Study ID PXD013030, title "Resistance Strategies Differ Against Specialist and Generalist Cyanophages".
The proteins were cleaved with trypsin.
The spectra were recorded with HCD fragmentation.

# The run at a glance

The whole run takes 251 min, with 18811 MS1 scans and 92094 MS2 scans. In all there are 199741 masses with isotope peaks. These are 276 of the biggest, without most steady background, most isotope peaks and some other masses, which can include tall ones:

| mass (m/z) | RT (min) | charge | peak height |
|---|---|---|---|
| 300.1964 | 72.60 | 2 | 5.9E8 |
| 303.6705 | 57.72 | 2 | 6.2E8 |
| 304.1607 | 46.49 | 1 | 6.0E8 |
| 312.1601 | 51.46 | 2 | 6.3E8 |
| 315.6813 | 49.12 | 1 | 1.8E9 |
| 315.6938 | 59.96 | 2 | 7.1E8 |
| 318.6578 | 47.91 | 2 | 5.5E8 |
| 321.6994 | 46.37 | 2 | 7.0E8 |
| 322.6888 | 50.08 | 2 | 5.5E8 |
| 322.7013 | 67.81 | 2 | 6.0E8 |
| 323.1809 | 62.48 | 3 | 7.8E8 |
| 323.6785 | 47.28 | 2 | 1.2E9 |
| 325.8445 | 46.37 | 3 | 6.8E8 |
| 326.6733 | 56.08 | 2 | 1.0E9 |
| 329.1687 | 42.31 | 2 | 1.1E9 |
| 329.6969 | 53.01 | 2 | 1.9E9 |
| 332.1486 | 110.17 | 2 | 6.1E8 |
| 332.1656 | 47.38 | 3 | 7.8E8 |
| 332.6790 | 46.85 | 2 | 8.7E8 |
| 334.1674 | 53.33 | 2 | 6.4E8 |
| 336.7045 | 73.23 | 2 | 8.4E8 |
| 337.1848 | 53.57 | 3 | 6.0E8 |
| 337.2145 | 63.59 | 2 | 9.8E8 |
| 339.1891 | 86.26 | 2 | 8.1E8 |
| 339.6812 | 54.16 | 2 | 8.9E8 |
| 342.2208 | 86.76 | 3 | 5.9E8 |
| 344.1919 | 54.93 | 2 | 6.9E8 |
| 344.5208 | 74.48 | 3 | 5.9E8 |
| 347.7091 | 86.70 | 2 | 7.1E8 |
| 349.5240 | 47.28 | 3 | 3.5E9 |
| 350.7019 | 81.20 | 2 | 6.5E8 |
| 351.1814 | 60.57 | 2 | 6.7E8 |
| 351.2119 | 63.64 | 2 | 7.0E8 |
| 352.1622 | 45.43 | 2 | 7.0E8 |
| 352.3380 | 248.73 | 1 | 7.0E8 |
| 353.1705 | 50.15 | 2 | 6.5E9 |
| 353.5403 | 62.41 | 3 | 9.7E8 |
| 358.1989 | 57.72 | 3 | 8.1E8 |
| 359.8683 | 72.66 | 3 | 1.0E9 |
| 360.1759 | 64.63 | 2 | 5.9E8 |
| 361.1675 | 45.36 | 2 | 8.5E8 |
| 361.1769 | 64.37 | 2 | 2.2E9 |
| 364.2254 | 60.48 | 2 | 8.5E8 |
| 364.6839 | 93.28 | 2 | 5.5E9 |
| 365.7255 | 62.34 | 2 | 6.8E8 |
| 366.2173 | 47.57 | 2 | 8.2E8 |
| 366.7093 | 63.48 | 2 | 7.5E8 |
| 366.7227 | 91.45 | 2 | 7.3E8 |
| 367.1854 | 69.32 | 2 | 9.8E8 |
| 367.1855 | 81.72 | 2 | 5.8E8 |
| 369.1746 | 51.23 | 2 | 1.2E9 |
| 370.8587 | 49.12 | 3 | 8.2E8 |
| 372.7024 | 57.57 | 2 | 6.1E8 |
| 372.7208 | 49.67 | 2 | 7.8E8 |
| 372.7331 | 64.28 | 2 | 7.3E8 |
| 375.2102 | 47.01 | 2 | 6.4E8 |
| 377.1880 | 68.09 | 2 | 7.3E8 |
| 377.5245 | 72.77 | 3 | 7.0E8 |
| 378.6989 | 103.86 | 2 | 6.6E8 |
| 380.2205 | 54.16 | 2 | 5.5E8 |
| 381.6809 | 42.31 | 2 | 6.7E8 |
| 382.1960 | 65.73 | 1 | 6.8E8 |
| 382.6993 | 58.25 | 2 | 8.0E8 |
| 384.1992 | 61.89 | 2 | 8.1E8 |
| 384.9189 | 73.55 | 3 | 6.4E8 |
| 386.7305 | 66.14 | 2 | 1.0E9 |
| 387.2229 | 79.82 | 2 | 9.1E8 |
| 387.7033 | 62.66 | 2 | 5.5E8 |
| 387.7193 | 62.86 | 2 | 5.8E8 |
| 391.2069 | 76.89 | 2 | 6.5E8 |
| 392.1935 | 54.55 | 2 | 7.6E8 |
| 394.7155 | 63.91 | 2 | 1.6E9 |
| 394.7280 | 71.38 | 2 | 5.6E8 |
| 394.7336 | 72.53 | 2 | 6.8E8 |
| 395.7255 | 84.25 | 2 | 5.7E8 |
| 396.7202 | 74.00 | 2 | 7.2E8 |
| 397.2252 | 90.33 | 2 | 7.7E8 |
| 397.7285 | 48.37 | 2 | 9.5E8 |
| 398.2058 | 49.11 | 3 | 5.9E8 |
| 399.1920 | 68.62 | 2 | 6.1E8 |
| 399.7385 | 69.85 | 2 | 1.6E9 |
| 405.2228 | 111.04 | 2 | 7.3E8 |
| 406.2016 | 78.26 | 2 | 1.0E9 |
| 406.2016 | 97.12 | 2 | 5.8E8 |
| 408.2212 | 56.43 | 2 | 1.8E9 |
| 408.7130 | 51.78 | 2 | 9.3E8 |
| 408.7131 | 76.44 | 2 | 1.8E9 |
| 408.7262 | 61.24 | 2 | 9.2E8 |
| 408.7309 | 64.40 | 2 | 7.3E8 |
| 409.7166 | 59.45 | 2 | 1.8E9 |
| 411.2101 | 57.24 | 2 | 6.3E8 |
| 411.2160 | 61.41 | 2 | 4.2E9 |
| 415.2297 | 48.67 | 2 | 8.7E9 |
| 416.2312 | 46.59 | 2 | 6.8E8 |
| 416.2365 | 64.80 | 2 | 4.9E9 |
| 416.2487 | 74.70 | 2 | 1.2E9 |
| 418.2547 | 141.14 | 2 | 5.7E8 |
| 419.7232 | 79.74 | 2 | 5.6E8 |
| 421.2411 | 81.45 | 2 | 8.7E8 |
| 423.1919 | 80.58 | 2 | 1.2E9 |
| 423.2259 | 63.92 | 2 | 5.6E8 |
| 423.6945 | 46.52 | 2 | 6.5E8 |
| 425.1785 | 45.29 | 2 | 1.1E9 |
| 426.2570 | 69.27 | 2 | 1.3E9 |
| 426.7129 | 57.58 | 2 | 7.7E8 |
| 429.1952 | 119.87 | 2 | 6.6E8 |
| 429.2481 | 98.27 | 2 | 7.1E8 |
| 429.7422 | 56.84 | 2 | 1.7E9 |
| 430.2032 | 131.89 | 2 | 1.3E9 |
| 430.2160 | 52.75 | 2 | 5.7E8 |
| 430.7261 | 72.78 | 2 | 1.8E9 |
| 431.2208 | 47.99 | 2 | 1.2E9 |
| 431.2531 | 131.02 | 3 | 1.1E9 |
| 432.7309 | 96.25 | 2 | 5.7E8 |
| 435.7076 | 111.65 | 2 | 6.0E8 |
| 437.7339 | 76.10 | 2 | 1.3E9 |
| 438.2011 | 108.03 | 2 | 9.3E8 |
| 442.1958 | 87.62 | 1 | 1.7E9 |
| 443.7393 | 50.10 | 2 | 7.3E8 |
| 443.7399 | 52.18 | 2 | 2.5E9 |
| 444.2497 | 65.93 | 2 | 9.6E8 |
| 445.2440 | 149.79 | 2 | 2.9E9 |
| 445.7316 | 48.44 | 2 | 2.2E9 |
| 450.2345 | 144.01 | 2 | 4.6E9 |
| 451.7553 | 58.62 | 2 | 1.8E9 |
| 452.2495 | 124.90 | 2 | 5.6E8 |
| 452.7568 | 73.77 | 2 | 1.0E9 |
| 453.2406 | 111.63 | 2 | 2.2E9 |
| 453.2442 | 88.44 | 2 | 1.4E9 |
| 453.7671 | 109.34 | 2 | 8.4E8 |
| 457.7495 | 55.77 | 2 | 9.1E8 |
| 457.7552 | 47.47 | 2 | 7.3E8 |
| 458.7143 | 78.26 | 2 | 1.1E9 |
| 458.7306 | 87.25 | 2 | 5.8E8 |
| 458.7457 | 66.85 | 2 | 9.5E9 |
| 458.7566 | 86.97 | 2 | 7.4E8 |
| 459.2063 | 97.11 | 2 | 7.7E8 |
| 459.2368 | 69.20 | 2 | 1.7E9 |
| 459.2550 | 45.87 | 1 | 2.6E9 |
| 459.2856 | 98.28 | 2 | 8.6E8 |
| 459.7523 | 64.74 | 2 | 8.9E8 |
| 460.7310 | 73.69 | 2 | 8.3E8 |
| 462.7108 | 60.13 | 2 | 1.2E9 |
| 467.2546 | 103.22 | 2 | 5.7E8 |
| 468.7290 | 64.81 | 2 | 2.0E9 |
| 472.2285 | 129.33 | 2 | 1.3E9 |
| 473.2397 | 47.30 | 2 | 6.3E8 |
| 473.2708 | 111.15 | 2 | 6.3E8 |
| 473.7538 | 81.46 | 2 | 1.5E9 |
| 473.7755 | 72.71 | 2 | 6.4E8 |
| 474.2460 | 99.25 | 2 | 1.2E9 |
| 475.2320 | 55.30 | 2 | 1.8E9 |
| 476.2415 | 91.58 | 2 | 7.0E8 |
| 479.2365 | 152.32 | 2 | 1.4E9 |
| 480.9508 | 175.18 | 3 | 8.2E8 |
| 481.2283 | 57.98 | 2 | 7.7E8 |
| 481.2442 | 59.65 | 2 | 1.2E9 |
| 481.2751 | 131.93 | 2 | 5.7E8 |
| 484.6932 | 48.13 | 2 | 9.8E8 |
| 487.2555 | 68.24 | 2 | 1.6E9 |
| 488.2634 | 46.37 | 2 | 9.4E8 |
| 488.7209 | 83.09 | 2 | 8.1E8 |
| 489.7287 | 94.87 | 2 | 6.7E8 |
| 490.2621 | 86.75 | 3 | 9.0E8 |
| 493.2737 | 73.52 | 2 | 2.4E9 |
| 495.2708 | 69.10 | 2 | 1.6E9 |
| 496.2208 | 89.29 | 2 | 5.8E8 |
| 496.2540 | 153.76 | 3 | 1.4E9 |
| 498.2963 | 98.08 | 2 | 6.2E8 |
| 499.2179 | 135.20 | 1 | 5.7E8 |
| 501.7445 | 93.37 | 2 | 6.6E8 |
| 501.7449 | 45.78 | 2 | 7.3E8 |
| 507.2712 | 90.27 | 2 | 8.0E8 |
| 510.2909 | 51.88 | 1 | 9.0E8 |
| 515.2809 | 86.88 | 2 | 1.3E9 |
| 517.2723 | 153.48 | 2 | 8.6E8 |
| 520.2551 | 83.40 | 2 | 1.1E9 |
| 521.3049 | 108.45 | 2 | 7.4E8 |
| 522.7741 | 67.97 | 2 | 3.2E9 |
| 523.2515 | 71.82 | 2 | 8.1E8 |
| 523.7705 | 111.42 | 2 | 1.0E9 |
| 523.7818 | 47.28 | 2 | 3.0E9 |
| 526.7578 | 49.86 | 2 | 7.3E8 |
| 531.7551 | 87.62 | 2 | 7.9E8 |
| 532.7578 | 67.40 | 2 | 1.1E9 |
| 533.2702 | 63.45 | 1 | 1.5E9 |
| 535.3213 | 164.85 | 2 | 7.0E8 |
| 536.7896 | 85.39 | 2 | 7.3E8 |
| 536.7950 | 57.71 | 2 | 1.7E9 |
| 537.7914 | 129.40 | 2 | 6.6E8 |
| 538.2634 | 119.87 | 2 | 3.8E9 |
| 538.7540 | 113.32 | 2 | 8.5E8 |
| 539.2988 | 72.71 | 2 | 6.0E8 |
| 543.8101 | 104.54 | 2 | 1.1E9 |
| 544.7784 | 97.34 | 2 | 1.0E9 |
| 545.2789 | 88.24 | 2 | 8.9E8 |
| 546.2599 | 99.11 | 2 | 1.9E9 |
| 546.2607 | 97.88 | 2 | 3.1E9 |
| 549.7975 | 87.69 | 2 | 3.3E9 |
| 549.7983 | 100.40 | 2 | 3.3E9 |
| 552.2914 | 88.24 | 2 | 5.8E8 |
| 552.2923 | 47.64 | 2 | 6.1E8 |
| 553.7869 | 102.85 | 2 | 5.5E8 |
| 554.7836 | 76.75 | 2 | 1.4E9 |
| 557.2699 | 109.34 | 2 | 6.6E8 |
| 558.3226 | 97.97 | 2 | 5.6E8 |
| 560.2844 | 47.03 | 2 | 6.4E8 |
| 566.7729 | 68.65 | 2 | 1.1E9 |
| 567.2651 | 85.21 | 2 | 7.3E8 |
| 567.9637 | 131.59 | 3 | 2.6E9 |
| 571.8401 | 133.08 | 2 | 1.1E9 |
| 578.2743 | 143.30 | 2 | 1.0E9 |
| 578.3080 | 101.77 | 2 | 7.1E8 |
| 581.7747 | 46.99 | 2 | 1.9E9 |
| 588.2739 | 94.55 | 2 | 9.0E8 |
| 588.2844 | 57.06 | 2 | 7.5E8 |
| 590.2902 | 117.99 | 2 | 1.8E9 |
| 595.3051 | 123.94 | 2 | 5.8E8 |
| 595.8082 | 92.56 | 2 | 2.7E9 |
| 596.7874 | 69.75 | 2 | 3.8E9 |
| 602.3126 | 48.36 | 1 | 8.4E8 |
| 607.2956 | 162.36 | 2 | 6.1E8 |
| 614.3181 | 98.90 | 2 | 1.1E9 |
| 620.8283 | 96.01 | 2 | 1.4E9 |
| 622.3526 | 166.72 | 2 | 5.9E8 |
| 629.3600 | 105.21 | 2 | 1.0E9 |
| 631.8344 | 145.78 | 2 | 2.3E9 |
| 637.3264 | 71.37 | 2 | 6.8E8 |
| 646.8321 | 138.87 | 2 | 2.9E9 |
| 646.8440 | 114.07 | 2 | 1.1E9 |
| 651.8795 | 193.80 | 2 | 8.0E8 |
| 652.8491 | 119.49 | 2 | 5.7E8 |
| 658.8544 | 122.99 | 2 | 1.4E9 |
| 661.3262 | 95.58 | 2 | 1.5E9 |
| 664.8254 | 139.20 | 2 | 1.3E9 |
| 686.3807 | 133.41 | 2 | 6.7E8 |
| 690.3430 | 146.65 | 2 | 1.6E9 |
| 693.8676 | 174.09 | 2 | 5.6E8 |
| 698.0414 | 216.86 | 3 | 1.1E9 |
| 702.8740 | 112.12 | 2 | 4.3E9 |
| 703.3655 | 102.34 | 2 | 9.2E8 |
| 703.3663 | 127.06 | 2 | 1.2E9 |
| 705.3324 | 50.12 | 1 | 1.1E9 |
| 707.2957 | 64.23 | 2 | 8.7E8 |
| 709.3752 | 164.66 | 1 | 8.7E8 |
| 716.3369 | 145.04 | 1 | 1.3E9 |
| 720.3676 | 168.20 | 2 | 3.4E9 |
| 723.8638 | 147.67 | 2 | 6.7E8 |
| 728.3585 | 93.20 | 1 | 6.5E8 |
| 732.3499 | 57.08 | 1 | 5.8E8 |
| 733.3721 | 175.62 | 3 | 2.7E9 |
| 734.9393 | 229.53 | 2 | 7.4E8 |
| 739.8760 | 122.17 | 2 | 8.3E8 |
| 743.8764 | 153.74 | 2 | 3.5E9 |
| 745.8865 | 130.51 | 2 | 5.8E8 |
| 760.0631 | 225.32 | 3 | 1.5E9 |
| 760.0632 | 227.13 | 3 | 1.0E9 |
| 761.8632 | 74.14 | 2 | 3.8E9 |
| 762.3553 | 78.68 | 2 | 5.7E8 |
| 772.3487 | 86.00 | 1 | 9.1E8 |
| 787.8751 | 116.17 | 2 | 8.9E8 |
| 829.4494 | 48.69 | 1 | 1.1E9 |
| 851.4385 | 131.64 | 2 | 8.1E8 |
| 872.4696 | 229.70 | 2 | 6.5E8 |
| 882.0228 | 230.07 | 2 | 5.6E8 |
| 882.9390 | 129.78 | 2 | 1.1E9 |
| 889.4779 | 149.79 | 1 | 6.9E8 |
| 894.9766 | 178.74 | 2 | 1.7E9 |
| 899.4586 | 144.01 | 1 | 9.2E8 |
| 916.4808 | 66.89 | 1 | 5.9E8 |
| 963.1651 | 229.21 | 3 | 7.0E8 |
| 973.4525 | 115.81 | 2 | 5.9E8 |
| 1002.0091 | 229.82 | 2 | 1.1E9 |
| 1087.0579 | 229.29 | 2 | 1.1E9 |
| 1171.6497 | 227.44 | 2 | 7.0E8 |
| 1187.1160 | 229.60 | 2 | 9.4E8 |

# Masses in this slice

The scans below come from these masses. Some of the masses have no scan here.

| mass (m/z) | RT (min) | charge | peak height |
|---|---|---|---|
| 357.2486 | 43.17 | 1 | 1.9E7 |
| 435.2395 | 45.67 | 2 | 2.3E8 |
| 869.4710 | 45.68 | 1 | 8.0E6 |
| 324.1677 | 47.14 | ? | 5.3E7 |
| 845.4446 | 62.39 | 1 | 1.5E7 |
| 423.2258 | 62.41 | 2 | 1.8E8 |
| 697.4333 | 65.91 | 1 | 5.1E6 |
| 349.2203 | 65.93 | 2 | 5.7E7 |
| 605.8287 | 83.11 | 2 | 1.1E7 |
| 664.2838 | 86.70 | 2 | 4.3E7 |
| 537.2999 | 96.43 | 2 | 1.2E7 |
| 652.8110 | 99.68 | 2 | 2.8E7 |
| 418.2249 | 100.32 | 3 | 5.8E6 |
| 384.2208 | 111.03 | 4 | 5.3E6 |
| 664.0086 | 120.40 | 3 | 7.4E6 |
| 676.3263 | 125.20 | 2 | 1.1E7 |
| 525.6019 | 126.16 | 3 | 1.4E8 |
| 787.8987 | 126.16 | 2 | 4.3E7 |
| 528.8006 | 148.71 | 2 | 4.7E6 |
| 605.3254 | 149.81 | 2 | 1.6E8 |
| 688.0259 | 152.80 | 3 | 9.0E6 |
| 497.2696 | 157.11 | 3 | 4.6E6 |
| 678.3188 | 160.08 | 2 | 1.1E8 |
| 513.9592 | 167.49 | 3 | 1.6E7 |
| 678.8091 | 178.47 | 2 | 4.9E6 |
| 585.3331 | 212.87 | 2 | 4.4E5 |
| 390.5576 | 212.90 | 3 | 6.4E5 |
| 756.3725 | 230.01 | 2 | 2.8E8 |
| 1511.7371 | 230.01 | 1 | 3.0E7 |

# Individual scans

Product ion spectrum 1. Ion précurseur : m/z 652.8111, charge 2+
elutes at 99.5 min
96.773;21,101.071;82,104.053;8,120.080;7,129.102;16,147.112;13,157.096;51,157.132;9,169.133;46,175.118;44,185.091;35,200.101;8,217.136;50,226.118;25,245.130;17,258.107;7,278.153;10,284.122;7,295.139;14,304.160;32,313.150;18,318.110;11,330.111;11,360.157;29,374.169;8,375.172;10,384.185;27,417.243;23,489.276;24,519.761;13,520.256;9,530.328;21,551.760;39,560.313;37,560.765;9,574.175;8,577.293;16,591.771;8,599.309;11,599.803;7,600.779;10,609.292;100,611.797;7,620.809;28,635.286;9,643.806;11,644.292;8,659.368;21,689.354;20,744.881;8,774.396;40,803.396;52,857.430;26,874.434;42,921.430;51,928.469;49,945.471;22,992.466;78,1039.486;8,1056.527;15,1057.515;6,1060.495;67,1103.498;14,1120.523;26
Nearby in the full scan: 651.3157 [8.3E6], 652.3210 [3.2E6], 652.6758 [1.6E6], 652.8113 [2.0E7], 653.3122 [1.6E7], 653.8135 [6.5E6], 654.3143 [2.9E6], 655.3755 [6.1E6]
Peaks accounted for:
104.053,imm(M)
175.118,y1
217.136,a2
245.130,b2
258.107,DAA internal
318.110,MDA internal
360.157,b3
489.276,y5
560.313,y6
643.806,precursor-H2O^2
689.354,y7
803.396,y8
874.434,y9
945.471,y10
1060.495,y11
Likeliest peptide: LMDAANEAGSAVR
How sure: 0.90

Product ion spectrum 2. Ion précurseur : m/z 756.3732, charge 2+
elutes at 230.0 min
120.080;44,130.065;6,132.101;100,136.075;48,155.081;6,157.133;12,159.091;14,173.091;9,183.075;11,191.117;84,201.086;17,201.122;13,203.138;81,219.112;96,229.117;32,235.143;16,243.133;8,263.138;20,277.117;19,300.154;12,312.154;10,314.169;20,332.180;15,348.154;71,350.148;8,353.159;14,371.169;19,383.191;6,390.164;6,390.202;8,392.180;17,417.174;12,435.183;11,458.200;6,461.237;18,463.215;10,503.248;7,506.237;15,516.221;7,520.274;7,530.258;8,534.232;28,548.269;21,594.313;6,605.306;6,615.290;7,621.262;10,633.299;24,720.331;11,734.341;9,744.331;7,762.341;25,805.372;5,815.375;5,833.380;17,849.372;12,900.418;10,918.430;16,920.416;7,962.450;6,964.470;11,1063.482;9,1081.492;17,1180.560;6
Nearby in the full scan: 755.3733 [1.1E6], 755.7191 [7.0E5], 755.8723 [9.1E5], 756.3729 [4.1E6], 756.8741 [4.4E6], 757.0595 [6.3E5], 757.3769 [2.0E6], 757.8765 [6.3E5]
Peaks accounted for:
120.080,imm(F)
132.101,y1
136.075,imm(Y)
159.091,imm(W)
203.138,y2
300.154,DLA internal
314.169,y3-H2O
332.180,y3
353.159,PSW-H2O internal
371.169,PSW internal
392.180,YVE internal
463.215,YVEA internal
520.274,a5
530.258,b5-H2O
534.232,PSWY internal
548.269,b5
594.313,y5
633.299,PSWYV internal
762.341,PSWYVE internal
900.418,b8-H2O
918.430,b8
964.470,y8
1063.482,b9-H2O
1081.492,b9
1180.560,b10
Likeliest peptide: TFDLAPSWYVEAL
How sure: 0.95

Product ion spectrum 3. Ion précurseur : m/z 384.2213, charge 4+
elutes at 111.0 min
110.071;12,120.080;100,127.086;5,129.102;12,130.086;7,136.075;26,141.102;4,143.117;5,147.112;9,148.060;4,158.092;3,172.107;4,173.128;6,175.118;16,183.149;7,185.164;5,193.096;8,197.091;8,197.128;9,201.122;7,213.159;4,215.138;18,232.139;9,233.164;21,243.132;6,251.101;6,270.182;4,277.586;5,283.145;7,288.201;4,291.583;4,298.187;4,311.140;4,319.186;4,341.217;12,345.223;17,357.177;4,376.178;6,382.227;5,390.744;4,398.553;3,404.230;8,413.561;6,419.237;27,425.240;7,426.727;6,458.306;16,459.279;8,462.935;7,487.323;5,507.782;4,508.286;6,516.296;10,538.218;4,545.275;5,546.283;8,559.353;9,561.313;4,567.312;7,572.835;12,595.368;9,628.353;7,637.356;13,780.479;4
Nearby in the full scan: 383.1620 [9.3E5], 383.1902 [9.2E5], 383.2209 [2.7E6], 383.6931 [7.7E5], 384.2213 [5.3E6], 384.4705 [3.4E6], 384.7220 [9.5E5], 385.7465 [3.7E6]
Peaks accounted for:
110.071,imm(H)
120.080,imm(F)
158.092,y1-NH3
175.118,y1
215.138,IE-CO internal
232.139,y2
233.164,a2
243.132,IE internal
298.187,y5^2
345.223,y3
357.177,ELN internal
382.227,y9^3
390.744,y6^2
425.240,y10^3
458.306,y4
459.279,y7^2
462.935,y11^3
507.782,y8-NH3^2
516.296,y8^2
572.835,y9^2
595.368,y5
628.353,y10-H2O^2
637.356,y10^2
780.479,y6
Likeliest peptide: FIELNHK[Carbamidomethyl]HLLGR
How sure: 0.90

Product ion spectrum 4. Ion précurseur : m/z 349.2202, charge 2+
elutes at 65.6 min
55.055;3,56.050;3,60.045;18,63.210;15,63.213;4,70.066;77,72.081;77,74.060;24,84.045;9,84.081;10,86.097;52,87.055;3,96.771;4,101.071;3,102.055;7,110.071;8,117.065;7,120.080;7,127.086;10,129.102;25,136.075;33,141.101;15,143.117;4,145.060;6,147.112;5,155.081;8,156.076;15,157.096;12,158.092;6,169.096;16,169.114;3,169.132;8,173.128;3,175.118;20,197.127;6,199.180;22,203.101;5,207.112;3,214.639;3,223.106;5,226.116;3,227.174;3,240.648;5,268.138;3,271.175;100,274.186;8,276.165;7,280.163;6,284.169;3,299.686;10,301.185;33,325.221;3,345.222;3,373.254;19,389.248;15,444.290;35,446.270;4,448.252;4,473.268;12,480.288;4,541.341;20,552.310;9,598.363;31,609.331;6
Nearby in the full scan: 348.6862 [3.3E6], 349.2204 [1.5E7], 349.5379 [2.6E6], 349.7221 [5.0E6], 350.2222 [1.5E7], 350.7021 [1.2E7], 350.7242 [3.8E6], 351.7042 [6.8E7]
Peaks accounted for:
70.066,imm(P)
72.081,imm(V)
127.086,GP-CO internal
129.102,a2
141.101,PA-CO internal
155.081,GP internal
157.096,b2
158.092,y1-NH3
169.096,PA internal
175.118,y1
226.116,GPA internal
271.175,y5^2
274.186,y2
299.686,y6^2
373.254,y3
444.290,y4
541.341,y5
598.363,y6
Likeliest peptide: VGPAVVR
How sure: 0.99

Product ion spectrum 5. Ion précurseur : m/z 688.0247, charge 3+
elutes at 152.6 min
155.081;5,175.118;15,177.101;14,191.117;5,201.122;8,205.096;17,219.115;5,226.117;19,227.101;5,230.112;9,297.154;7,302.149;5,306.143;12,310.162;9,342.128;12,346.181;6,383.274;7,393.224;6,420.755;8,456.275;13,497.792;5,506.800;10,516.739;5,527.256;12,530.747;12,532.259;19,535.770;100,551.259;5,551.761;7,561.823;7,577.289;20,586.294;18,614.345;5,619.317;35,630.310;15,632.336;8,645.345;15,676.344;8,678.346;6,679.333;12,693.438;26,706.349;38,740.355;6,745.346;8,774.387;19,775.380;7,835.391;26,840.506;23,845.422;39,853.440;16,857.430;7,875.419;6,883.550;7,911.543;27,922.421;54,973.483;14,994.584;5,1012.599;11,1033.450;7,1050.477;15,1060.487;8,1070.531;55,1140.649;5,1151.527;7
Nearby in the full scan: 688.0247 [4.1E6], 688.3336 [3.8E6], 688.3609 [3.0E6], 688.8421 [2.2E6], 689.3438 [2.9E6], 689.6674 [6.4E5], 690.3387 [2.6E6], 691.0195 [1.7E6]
Peaks accounted for:
175.118,y1
310.162,y5^2
383.274,b3
393.224,y3
420.755,b8^2
456.275,b9^2
497.792,b10-H2O^2
506.800,b10^2
516.739,y9-H2O^2
561.823,b11-H2O^2
614.345,b12^2
619.317,y5
693.438,b7
706.349,y6
835.391,y7
840.506,b8
883.550,a9
911.543,b9
922.421,y8
994.584,b10-H2O
1012.599,b10
1033.450,y9-NH3
1050.477,y9
1140.649,b11
1151.527,y10
Likeliest peptide: LLRPGGVFATQSESPEAFR
How sure: 0.99

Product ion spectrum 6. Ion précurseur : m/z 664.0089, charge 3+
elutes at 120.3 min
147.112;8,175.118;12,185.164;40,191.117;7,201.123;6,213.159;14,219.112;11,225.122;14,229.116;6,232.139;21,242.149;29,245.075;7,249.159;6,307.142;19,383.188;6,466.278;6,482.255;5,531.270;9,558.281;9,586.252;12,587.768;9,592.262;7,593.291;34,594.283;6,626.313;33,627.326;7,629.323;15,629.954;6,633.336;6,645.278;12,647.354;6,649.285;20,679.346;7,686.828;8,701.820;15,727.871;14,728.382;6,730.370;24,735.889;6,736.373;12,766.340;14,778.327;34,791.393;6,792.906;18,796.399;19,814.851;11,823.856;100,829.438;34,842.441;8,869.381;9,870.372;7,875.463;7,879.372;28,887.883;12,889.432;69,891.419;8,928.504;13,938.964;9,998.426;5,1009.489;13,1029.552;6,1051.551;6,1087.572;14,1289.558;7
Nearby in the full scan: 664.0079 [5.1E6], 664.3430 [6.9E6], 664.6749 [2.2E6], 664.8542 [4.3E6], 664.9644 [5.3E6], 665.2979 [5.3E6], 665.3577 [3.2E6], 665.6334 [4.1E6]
Peaks accounted for:
147.112,y1
185.164,a2
213.159,b2
307.142,y2
558.281,b10^2
593.291,y15^3
626.313,y16^3
633.336,y5
679.346,b12^2
727.871,y12^2
735.889,b13^2
792.906,b14^2
796.399,y13^2
842.441,b15^2
875.463,y7
889.432,y15^2
938.964,y16^2
Likeliest peptide: IVGEHNRPPDLELNVC[Carbamidomethyl]K
How sure: 0.99

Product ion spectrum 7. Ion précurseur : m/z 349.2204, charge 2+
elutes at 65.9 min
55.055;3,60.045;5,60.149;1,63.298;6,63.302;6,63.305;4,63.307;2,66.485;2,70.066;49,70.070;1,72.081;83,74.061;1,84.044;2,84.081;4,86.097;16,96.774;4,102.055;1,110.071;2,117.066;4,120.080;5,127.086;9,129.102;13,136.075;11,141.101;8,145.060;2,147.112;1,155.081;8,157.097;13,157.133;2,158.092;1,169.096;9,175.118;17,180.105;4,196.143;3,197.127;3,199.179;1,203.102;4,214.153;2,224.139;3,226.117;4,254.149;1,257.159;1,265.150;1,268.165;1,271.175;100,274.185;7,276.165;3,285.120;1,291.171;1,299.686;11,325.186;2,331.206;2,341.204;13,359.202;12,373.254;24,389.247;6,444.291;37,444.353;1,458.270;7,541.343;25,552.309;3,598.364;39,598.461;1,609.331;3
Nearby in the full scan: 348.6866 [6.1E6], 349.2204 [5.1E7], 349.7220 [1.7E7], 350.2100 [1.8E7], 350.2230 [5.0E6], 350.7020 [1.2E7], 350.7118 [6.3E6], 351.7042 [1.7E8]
The same precursor as scan 4 and at about the same time. Recurring here: that scan's y1, y2, y3, y4, y5, y5^2, y6 and y6^2.
Peaks accounted for:
70.066,imm(P)
72.081,imm(V)
127.086,GP-CO internal
129.102,a2
141.101,PA-CO internal
155.081,GP internal
157.097,b2
158.092,y1-NH3
169.096,PA internal
175.118,y1
226.117,GPA internal
254.149,b3
257.159,y2-NH3
268.165,PAV internal
271.175,y5^2
274.185,y2
291.171,y6-NH3^2
299.686,y6^2
325.186,b4
373.254,y3
444.291,y4
541.343,y5
598.364,y6
Likeliest peptide: VGPAVVR
How sure: 0.99

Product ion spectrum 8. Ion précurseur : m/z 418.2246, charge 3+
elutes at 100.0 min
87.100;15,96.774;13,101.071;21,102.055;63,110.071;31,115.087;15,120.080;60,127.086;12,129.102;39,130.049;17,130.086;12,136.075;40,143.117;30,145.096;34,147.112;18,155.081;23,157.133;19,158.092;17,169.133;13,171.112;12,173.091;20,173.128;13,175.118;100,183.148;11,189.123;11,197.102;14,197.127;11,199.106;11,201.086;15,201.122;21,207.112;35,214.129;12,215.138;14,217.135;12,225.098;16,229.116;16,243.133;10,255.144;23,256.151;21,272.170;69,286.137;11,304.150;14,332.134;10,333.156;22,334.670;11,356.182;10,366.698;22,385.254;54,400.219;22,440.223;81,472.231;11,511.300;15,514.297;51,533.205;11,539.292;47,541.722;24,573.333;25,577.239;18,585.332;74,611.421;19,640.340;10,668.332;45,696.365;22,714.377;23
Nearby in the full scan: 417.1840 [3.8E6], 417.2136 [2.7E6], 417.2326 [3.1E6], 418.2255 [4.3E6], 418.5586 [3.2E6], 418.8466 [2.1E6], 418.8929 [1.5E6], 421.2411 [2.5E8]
Peaks accounted for:
102.055,imm(E)
158.092,y1-NH3
175.118,y1
197.102,b2-NH3
214.129,b2
255.144,y2-NH3
272.170,y2
334.670,b6^2
385.254,y3
440.223,b4
514.297,y4
539.292,b5
585.332,y5
640.340,a6
668.332,b6
696.365,y6-H2O
714.377,y6
Likeliest peptide: GRPEVEAELPR
How sure: 0.99

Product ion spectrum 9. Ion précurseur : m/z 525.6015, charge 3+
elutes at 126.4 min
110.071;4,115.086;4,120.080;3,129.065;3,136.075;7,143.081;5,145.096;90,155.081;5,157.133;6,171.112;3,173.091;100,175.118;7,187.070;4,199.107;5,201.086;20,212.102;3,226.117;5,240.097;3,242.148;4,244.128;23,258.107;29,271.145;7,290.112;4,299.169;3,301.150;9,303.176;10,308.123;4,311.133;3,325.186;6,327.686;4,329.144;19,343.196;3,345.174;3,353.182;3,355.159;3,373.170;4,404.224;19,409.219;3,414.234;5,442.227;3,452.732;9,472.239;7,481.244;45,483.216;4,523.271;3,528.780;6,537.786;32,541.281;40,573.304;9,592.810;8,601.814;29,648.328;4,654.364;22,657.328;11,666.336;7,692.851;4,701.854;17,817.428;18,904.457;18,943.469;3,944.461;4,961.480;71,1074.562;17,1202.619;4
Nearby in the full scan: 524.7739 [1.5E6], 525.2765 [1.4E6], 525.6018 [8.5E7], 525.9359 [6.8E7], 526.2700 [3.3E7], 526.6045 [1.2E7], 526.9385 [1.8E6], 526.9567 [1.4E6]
Peaks accounted for:
110.071,imm(H)
115.086,AA-CO internal
129.065,GA internal
136.075,imm(Y)
143.081,AA internal
145.096,a2
155.081,b2-H2O
171.112,IG internal
173.091,b2
175.118,y1
187.070,EG internal
201.086,AE internal
226.117,b3-H2O
240.097,AEG-H2O internal
242.148,GAI internal
244.128,b3
258.107,AEG internal
271.145,y5^2
290.112,GSY-H2O internal
299.169,GAIG internal
303.176,y3
308.123,GSY internal
327.686,y6^2
329.144,AAEG internal
345.174,a4
355.159,b4-H2O
373.170,b4
404.224,y4
409.219,y7^2
452.732,y8^2
472.239,y9-H2O^2
481.244,y9^2
483.216,b6-H2O
523.271,y5-H2O
528.780,y10-H2O^2
537.786,y10^2
541.281,y5
573.304,y11^2
592.810,y12-H2O^2
601.814,y12^2
654.364,y6
657.328,y13-H2O^2
666.336,y13^2
692.851,y14-H2O^2
701.854,y14^2
817.428,y7
904.457,y8
943.469,y9-H2O
944.461,y9-NH3
961.480,y9
1074.562,y10
1202.619,y12
Likeliest peptide: TAAEGAIGSYIHTGAR
How sure: 0.99

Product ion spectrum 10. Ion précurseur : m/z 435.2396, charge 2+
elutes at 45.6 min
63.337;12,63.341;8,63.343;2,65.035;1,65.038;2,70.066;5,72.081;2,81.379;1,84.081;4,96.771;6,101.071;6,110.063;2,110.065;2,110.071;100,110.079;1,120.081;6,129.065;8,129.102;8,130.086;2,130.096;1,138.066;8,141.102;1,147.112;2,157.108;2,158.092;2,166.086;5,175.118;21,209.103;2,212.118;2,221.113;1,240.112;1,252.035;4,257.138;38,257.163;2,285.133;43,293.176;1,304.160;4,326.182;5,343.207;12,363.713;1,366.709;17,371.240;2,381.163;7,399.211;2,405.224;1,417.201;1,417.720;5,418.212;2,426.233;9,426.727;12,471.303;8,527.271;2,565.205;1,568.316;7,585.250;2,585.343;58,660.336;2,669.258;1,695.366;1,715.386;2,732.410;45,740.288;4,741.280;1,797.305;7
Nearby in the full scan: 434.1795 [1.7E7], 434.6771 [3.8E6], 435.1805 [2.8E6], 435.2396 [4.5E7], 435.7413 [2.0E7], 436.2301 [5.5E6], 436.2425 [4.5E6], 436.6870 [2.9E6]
Peaks accounted for:
70.066,imm(P)
84.081,imm(K-NH3)
110.071,imm(H)
120.081,imm(F)
157.108,y1-H2O
158.092,y1-NH3
175.118,y1
257.138,a2
285.133,b2
293.176,y5^2
326.182,y3-NH3
343.207,y3
366.709,y6^2
381.163,b3-H2O
426.233,precursor-H2O^2
426.727,precursor-NH3^2
471.303,y4
527.271,b4
568.316,y5-NH3
585.343,y5
695.366,b6
715.386,y6-NH3
732.410,y6
Likeliest peptide: HFNKPAR
How sure: 0.98

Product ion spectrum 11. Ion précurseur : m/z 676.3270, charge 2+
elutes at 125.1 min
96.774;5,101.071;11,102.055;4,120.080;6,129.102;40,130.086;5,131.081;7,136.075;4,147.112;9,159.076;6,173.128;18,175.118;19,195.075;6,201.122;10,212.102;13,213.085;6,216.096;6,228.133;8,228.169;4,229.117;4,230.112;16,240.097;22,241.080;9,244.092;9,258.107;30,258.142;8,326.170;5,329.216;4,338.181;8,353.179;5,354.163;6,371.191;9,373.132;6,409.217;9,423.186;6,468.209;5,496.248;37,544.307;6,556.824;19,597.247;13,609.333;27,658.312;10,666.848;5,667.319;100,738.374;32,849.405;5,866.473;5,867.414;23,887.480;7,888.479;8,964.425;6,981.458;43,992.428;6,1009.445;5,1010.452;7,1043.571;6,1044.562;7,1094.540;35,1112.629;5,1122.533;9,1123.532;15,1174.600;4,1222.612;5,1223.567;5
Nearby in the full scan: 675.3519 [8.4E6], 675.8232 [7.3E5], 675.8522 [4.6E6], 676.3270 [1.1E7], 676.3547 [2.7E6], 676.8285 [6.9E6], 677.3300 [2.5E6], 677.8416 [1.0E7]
Peaks accounted for:
101.071,a1
102.055,imm(E)
131.081,SA-CO internal
136.075,imm(Y)
159.076,SA internal
173.128,IS-CO internal
175.118,y1
201.122,IS internal
216.096,NE-CO internal
228.133,IN internal
230.112,a2
240.097,b2-H2O
241.080,b2-NH3
244.092,NE internal
258.107,b2
338.181,y2
353.179,b3-H2O
354.163,b3-NH3
371.191,b3
373.132,NEE internal
409.217,y3
468.209,b4-NH3
496.248,y4
597.247,b5-NH3
609.333,y5
667.319,precursor-H2O^2
738.374,y6
849.405,y7-H2O
867.414,y7
964.425,y8-NH3
981.458,y8
1094.540,y9
Likeliest peptide: QEINEEISAYR
How sure: 0.99

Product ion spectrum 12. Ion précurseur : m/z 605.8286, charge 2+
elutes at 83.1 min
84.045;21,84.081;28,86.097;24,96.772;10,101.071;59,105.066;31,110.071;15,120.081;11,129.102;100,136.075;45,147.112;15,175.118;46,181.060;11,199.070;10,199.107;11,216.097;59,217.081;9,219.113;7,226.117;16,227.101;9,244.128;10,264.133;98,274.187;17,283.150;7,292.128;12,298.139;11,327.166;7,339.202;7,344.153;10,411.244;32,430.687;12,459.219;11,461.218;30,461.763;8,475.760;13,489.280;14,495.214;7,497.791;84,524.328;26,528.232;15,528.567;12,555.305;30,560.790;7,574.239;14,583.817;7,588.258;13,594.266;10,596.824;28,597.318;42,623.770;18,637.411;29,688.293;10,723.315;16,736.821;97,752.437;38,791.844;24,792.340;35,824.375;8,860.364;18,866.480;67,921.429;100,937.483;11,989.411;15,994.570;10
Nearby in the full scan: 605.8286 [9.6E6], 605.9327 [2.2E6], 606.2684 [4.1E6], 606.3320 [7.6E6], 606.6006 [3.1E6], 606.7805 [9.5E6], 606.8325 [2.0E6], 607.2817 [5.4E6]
Peaks accounted for:
84.081,imm(K-NH3)
86.097,imm(L/I)
110.071,imm(H)
175.118,y1
199.070,b2-H2O
217.081,b2
274.187,y2
327.166,b3-H2O
411.244,y3
459.219,b4
489.280,y8-NH3^2
497.791,y8^2
524.328,y4
555.305,y9^2
574.239,b5
596.824,precursor-H2O^2
597.318,precursor-NH3^2
637.411,y5
752.437,y6
866.480,y7
994.570,y8
Likeliest peptide: TDKNDLLHVR
How sure: 0.99

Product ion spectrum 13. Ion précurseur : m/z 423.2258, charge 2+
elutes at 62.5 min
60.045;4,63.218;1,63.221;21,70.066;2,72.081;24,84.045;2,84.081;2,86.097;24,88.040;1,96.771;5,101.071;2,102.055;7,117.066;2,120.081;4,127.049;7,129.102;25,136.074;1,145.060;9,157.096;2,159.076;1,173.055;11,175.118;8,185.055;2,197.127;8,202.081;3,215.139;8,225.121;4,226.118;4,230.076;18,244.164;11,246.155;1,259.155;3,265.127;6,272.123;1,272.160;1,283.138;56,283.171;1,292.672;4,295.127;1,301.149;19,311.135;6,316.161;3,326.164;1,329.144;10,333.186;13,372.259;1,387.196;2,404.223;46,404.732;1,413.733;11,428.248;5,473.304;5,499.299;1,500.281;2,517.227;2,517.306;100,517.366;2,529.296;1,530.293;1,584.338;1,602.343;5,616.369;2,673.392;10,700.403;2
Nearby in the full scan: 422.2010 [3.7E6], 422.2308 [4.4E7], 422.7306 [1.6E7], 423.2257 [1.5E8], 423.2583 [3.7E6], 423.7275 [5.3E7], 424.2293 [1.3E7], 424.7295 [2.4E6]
Peaks accounted for:
60.045,imm(S)
72.081,imm(V)
86.097,imm(L/I)
88.040,imm(D)
129.102,GV-CO internal
145.060,a2
157.096,GV internal
159.076,AS internal
173.055,b2
175.118,y1
202.081,a3
230.076,b3
246.155,y2
259.155,y5^2
272.123,DGV internal
272.160,IAS internal
301.149,a4
311.135,b4-H2O
316.161,y3-NH3
329.144,b4
333.186,y3
387.196,y4-NH3
404.223,y4
499.299,y5-H2O
500.281,y5-NH3
517.306,y5
616.369,y6
673.392,y7
Likeliest peptide: GDGVIASAR
How sure: 0.99

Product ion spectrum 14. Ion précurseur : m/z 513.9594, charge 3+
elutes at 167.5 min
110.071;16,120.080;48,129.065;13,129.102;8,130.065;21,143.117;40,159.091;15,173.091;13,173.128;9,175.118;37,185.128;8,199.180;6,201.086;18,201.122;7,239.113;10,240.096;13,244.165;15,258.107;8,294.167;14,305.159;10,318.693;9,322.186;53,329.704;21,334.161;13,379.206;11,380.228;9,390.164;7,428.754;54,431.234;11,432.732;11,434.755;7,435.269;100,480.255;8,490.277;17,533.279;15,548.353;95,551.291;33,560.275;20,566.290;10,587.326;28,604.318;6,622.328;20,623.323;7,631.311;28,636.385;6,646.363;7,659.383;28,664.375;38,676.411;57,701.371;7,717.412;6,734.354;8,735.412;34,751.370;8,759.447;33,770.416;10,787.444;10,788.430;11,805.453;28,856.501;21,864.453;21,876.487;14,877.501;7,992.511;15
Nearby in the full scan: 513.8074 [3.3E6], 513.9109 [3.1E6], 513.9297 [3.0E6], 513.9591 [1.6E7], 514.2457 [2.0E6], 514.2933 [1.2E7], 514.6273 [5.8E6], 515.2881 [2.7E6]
Peaks accounted for:
110.071,imm(H)
175.118,y1
379.206,b3
432.732,b8^2
480.255,b4
533.279,b5-H2O
551.291,b5
646.363,b6-H2O
659.383,y5-NH3
664.375,b6
676.411,y5
735.412,b7
787.444,y6-H2O
788.430,y6-NH3
805.453,y6
864.453,b8
876.487,y7
Likeliest peptide: IQHTALAEKLLM[Oxidation]R
How sure: 0.99

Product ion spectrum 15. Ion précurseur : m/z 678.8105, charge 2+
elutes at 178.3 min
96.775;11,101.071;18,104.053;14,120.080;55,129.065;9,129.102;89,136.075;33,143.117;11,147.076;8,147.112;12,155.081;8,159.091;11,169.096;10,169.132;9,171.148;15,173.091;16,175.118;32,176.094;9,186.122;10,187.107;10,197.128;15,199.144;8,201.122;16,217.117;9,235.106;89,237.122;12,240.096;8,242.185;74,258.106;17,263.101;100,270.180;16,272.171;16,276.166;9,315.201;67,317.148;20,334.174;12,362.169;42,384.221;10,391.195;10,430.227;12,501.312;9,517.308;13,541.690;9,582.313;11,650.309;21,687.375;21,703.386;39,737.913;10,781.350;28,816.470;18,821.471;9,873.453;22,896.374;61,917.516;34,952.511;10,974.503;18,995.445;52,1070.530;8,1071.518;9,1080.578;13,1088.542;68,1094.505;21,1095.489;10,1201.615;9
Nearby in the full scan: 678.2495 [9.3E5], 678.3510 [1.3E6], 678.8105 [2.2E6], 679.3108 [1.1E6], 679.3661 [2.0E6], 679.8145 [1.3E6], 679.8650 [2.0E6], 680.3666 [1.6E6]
Peaks accounted for:
104.053,imm(M)
120.080,imm(F)
129.102,y1-H2O
147.112,y1
217.117,y2-NH3
235.106,a2
263.101,b2
317.148,y6-NH3^2
334.174,a3
362.169,b3
650.309,y6
781.350,y7
896.374,y8
995.445,y9
1094.505,y10
Likeliest peptide: N[Deamidated]FVVDMGFDPSK
How sure: 0.95

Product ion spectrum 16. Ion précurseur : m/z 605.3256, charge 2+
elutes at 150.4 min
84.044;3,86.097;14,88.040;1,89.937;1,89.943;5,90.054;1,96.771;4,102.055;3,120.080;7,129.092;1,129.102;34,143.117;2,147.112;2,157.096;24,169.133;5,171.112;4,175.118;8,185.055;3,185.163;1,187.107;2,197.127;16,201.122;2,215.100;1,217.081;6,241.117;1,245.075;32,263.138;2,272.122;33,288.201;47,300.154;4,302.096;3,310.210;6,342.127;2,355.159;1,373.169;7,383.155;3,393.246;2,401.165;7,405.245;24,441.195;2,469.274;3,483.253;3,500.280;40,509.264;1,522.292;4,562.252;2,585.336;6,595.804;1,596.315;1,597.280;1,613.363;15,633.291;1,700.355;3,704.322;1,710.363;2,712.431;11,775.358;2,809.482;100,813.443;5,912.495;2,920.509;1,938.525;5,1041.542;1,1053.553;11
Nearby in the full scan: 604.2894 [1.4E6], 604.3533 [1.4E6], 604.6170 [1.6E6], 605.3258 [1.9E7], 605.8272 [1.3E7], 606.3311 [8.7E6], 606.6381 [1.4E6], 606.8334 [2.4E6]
Peaks accounted for: no ion series assigned
Likeliest peptide: unidentified

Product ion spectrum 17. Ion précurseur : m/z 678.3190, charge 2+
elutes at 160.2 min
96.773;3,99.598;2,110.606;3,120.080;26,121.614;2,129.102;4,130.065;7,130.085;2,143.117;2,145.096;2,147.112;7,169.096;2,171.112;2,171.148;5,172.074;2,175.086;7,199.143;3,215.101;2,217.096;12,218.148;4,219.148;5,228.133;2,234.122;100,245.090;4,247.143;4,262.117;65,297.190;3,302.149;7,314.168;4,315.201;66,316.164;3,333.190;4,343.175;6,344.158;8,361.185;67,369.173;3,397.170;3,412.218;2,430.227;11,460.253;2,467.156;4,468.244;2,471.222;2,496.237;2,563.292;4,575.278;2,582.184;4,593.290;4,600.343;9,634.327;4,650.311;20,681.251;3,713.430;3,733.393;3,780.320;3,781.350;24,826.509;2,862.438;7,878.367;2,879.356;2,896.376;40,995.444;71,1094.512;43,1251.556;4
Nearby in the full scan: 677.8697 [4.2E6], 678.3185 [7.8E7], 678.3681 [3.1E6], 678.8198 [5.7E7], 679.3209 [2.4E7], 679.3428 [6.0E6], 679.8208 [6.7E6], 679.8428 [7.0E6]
Compared with scan 15, this peptide measures about 0.98 Da lighter. Shared peaks include that scan's y1, y6, y7, y8, y9 and y10. Shifted by that mass: that scan's b2 to 262.117, b3 to 361.185.
Peaks accounted for:
120.080,imm(F)
129.102,y1-H2O
130.085,y1-NH3
147.112,y1
171.148,VV-CO internal
199.143,VV internal
215.101,VD internal
219.148,FV-CO internal
234.122,a2
245.090,b2-NH3
247.143,FV internal
262.117,b2
314.168,y3-NH3
333.190,a3
343.175,b3-H2O
344.158,b3-NH3
361.185,b3
460.253,b4
575.278,b5
593.290,y5
650.311,y6
781.350,y7
878.367,y8-H2O
879.356,y8-NH3
896.376,y8
995.444,y9
1094.512,y10
Likeliest peptide: NFVVDMGFDPSK
How sure: 0.99

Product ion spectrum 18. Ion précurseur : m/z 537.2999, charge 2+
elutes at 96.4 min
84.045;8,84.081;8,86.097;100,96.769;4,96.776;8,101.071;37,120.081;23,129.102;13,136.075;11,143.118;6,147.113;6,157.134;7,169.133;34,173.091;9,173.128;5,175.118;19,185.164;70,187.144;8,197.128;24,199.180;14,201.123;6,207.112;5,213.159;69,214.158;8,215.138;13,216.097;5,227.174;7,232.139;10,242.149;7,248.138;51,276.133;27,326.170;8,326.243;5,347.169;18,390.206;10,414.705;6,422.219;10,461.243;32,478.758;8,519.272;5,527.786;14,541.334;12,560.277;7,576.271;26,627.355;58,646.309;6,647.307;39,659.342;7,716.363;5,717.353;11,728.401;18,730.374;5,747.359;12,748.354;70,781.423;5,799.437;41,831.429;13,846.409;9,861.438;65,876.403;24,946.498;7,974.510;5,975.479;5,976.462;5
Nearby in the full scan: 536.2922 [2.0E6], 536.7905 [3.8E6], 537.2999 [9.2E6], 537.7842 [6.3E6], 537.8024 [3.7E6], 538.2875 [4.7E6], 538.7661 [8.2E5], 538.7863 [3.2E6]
Peaks accounted for:
86.097,imm(L/I)
173.091,TA internal
175.118,y1
185.164,a2
187.144,LT-CO internal
197.128,LT-H2O internal
199.180,LL-CO internal
213.159,b2
215.138,LT internal
216.097,GTG internal
227.174,LL internal
232.139,y2
326.243,b3
390.206,y4
422.219,y9-H2O^2
461.243,y5
478.758,y10-H2O^2
576.271,y6
647.307,y7
748.354,y8
861.438,y9
Likeliest peptide: VLLTADAGTGR
How sure: 0.99

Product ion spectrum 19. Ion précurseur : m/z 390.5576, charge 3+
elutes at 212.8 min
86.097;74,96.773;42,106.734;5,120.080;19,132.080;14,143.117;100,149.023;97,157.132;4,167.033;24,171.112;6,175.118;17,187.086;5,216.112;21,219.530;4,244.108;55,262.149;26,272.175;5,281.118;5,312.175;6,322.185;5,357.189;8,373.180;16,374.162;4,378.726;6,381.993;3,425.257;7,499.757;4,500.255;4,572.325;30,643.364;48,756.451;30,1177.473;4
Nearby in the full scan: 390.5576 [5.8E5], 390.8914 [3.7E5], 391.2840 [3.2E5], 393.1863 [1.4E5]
Peaks accounted for:
86.097,imm(L/I)
120.080,imm(F)
143.117,a2
171.112,b2
175.118,y1
216.112,GW-CO internal
244.108,GW internal
312.175,y2
322.185,y5^2
357.189,LGW internal
378.726,y6^2
425.257,y3
572.325,y4
643.364,y5
756.451,y6
Likeliest peptide: GLGWLAFLHR
How sure: 0.99

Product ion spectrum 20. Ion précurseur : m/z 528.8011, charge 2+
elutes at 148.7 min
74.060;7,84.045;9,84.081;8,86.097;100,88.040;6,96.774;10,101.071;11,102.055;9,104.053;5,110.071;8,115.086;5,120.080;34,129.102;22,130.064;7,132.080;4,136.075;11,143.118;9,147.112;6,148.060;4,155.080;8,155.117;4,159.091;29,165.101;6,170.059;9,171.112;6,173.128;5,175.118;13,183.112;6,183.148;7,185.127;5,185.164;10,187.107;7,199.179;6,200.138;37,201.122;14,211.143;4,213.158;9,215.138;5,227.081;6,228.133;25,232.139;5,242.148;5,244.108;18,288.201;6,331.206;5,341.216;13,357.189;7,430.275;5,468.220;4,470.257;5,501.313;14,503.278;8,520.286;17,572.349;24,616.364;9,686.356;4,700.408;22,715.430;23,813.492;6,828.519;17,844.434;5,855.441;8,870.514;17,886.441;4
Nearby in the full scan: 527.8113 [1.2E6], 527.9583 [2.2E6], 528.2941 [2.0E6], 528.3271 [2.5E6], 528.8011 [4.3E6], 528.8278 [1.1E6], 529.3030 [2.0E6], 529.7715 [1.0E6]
Peaks accounted for:
84.045,imm(Q-NH3)
86.097,imm(L/I)
101.071,imm(Q)
159.091,imm(W)
175.118,y1
232.139,y2
242.148,AAV internal
244.108,b2
331.206,y3
341.216,AAVV internal
357.189,b3
430.275,y4
468.220,b4-NH3
501.313,y5
520.286,precursor-NH3^2
572.349,y6
700.408,y7
813.492,y8
870.514,y9
Likeliest peptide: WGLQAAVVGR
How sure: 0.99

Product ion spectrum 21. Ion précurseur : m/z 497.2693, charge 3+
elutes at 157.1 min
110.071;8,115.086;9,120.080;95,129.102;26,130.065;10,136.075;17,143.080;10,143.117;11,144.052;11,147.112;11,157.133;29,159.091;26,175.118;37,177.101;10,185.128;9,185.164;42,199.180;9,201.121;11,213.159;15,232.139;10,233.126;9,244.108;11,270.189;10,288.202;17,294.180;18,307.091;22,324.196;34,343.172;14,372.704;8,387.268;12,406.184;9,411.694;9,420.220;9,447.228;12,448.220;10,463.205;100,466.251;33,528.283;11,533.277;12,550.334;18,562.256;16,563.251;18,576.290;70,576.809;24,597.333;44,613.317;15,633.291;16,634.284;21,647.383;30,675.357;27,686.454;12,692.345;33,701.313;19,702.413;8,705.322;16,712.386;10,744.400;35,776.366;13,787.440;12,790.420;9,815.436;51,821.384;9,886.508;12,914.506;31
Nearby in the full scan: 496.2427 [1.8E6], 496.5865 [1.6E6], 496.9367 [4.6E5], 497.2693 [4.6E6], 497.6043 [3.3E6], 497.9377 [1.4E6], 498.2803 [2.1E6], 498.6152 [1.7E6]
Peaks accounted for:
120.080,imm(F)
175.118,y1
270.189,b2
372.704,b6^2
406.184,y3
463.205,y4
576.290,y5
597.333,b5
675.357,y6
744.400,b6
787.440,a7
815.436,b7
886.508,a8
914.506,b8
Likeliest peptide: RLPSE[Methyl]FAVLGC[Carbamidomethyl]AR
How sure: 0.75
Alternatives: R[Methyl]LPSEFAVLGC[Carbamidomethyl]AR, probability 0.10; anything else, probability 0.15
These differ only in where the modification sits.

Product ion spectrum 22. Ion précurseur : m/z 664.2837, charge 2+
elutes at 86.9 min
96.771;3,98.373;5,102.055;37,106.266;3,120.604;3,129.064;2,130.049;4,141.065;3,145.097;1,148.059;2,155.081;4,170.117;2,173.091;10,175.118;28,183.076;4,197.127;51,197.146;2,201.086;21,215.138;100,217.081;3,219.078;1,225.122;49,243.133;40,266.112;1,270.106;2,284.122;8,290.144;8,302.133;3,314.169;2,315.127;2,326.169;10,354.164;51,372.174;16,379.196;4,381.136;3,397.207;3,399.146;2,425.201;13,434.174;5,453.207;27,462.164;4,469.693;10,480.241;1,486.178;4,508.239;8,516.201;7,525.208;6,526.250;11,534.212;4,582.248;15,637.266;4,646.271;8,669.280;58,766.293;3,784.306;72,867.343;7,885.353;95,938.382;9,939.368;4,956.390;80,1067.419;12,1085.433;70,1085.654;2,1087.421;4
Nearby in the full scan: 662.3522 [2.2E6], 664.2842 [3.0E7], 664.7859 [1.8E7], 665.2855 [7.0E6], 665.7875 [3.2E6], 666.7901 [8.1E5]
Peaks accounted for: no ion series assigned
Likeliest peptide: unidentified

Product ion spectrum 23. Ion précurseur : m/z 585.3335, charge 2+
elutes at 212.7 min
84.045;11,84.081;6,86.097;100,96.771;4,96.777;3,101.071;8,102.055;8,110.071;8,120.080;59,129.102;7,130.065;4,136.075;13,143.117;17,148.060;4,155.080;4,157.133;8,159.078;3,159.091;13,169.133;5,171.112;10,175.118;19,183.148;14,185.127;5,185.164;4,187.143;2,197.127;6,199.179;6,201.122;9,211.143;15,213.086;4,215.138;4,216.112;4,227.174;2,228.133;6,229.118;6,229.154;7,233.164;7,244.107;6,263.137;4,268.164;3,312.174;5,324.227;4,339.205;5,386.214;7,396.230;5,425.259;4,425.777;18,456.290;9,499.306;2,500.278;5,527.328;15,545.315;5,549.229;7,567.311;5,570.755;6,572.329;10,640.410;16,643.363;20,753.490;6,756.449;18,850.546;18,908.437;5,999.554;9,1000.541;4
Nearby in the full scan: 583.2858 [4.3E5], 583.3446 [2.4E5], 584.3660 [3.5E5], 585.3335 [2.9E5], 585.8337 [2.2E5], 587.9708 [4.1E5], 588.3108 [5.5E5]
The same neutral mass as scan 19, at another charge and at about the same time. Recurring here: that scan's b2, y1, y2, y3, y4, y5 and y6.
Peaks accounted for:
86.097,imm(L/I)
110.071,imm(H)
120.080,imm(F)
143.117,a2
157.133,LA-CO internal
159.091,imm(W)
171.112,b2
175.118,y1
185.127,LA internal
216.112,GW-CO internal
228.133,b3
244.107,GW internal
312.174,y2
425.259,y3
500.278,y8^2
572.329,y4
643.363,y5
756.449,y6
999.554,y8
Likeliest peptide: GLGWLAFLHR
How sure: 0.99

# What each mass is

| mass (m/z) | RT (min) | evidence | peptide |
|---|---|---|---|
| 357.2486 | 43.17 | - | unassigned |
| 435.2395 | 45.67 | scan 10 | HFNKPAR |
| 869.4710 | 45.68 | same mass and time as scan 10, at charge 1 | HFNKPAR |
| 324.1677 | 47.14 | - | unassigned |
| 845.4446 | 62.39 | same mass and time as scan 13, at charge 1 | GDGVIASAR |
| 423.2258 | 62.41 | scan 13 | GDGVIASAR |
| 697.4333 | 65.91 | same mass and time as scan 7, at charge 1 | VGPAVVR |
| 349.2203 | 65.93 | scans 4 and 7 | VGPAVVR |
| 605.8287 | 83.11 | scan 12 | TDKNDLLHVR |
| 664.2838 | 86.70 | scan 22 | unassigned |
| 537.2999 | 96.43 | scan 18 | VLLTADAGTGR |
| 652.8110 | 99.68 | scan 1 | LMDAANEAGSAVR |
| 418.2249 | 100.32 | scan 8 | GRPEVEAELPR |
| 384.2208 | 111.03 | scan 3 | FIELNHK[Carbamidomethyl]HLLGR |
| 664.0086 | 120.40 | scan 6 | IVGEHNRPPDLELNVC[Carbamidomethyl]K |
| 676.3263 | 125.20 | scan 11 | QEINEEISAYR |
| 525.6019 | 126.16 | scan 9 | TAAEGAIGSYIHTGAR |
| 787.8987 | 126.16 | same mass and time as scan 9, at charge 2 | TAAEGAIGSYIHTGAR |
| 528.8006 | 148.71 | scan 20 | WGLQAAVVGR |
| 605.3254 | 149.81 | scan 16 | unassigned |
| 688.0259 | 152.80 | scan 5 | LLRPGGVFATQSESPEAFR |
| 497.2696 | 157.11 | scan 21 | RLPSE[Methyl]FAVLGC[Carbamidomethyl]AR (site uncertain) |
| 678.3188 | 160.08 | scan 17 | NFVVDMGFDPSK |
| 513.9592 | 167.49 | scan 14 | IQHTALAEKLLM[Oxidation]R |
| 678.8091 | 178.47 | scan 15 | N[Deamidated]FVVDMGFDPSK |
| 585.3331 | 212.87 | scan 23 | GLGWLAFLHR |
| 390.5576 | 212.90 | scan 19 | GLGWLAFLHR |
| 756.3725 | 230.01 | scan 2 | TFDLAPSWYVEAL |
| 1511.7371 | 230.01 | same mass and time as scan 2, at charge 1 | TFDLAPSWYVEAL |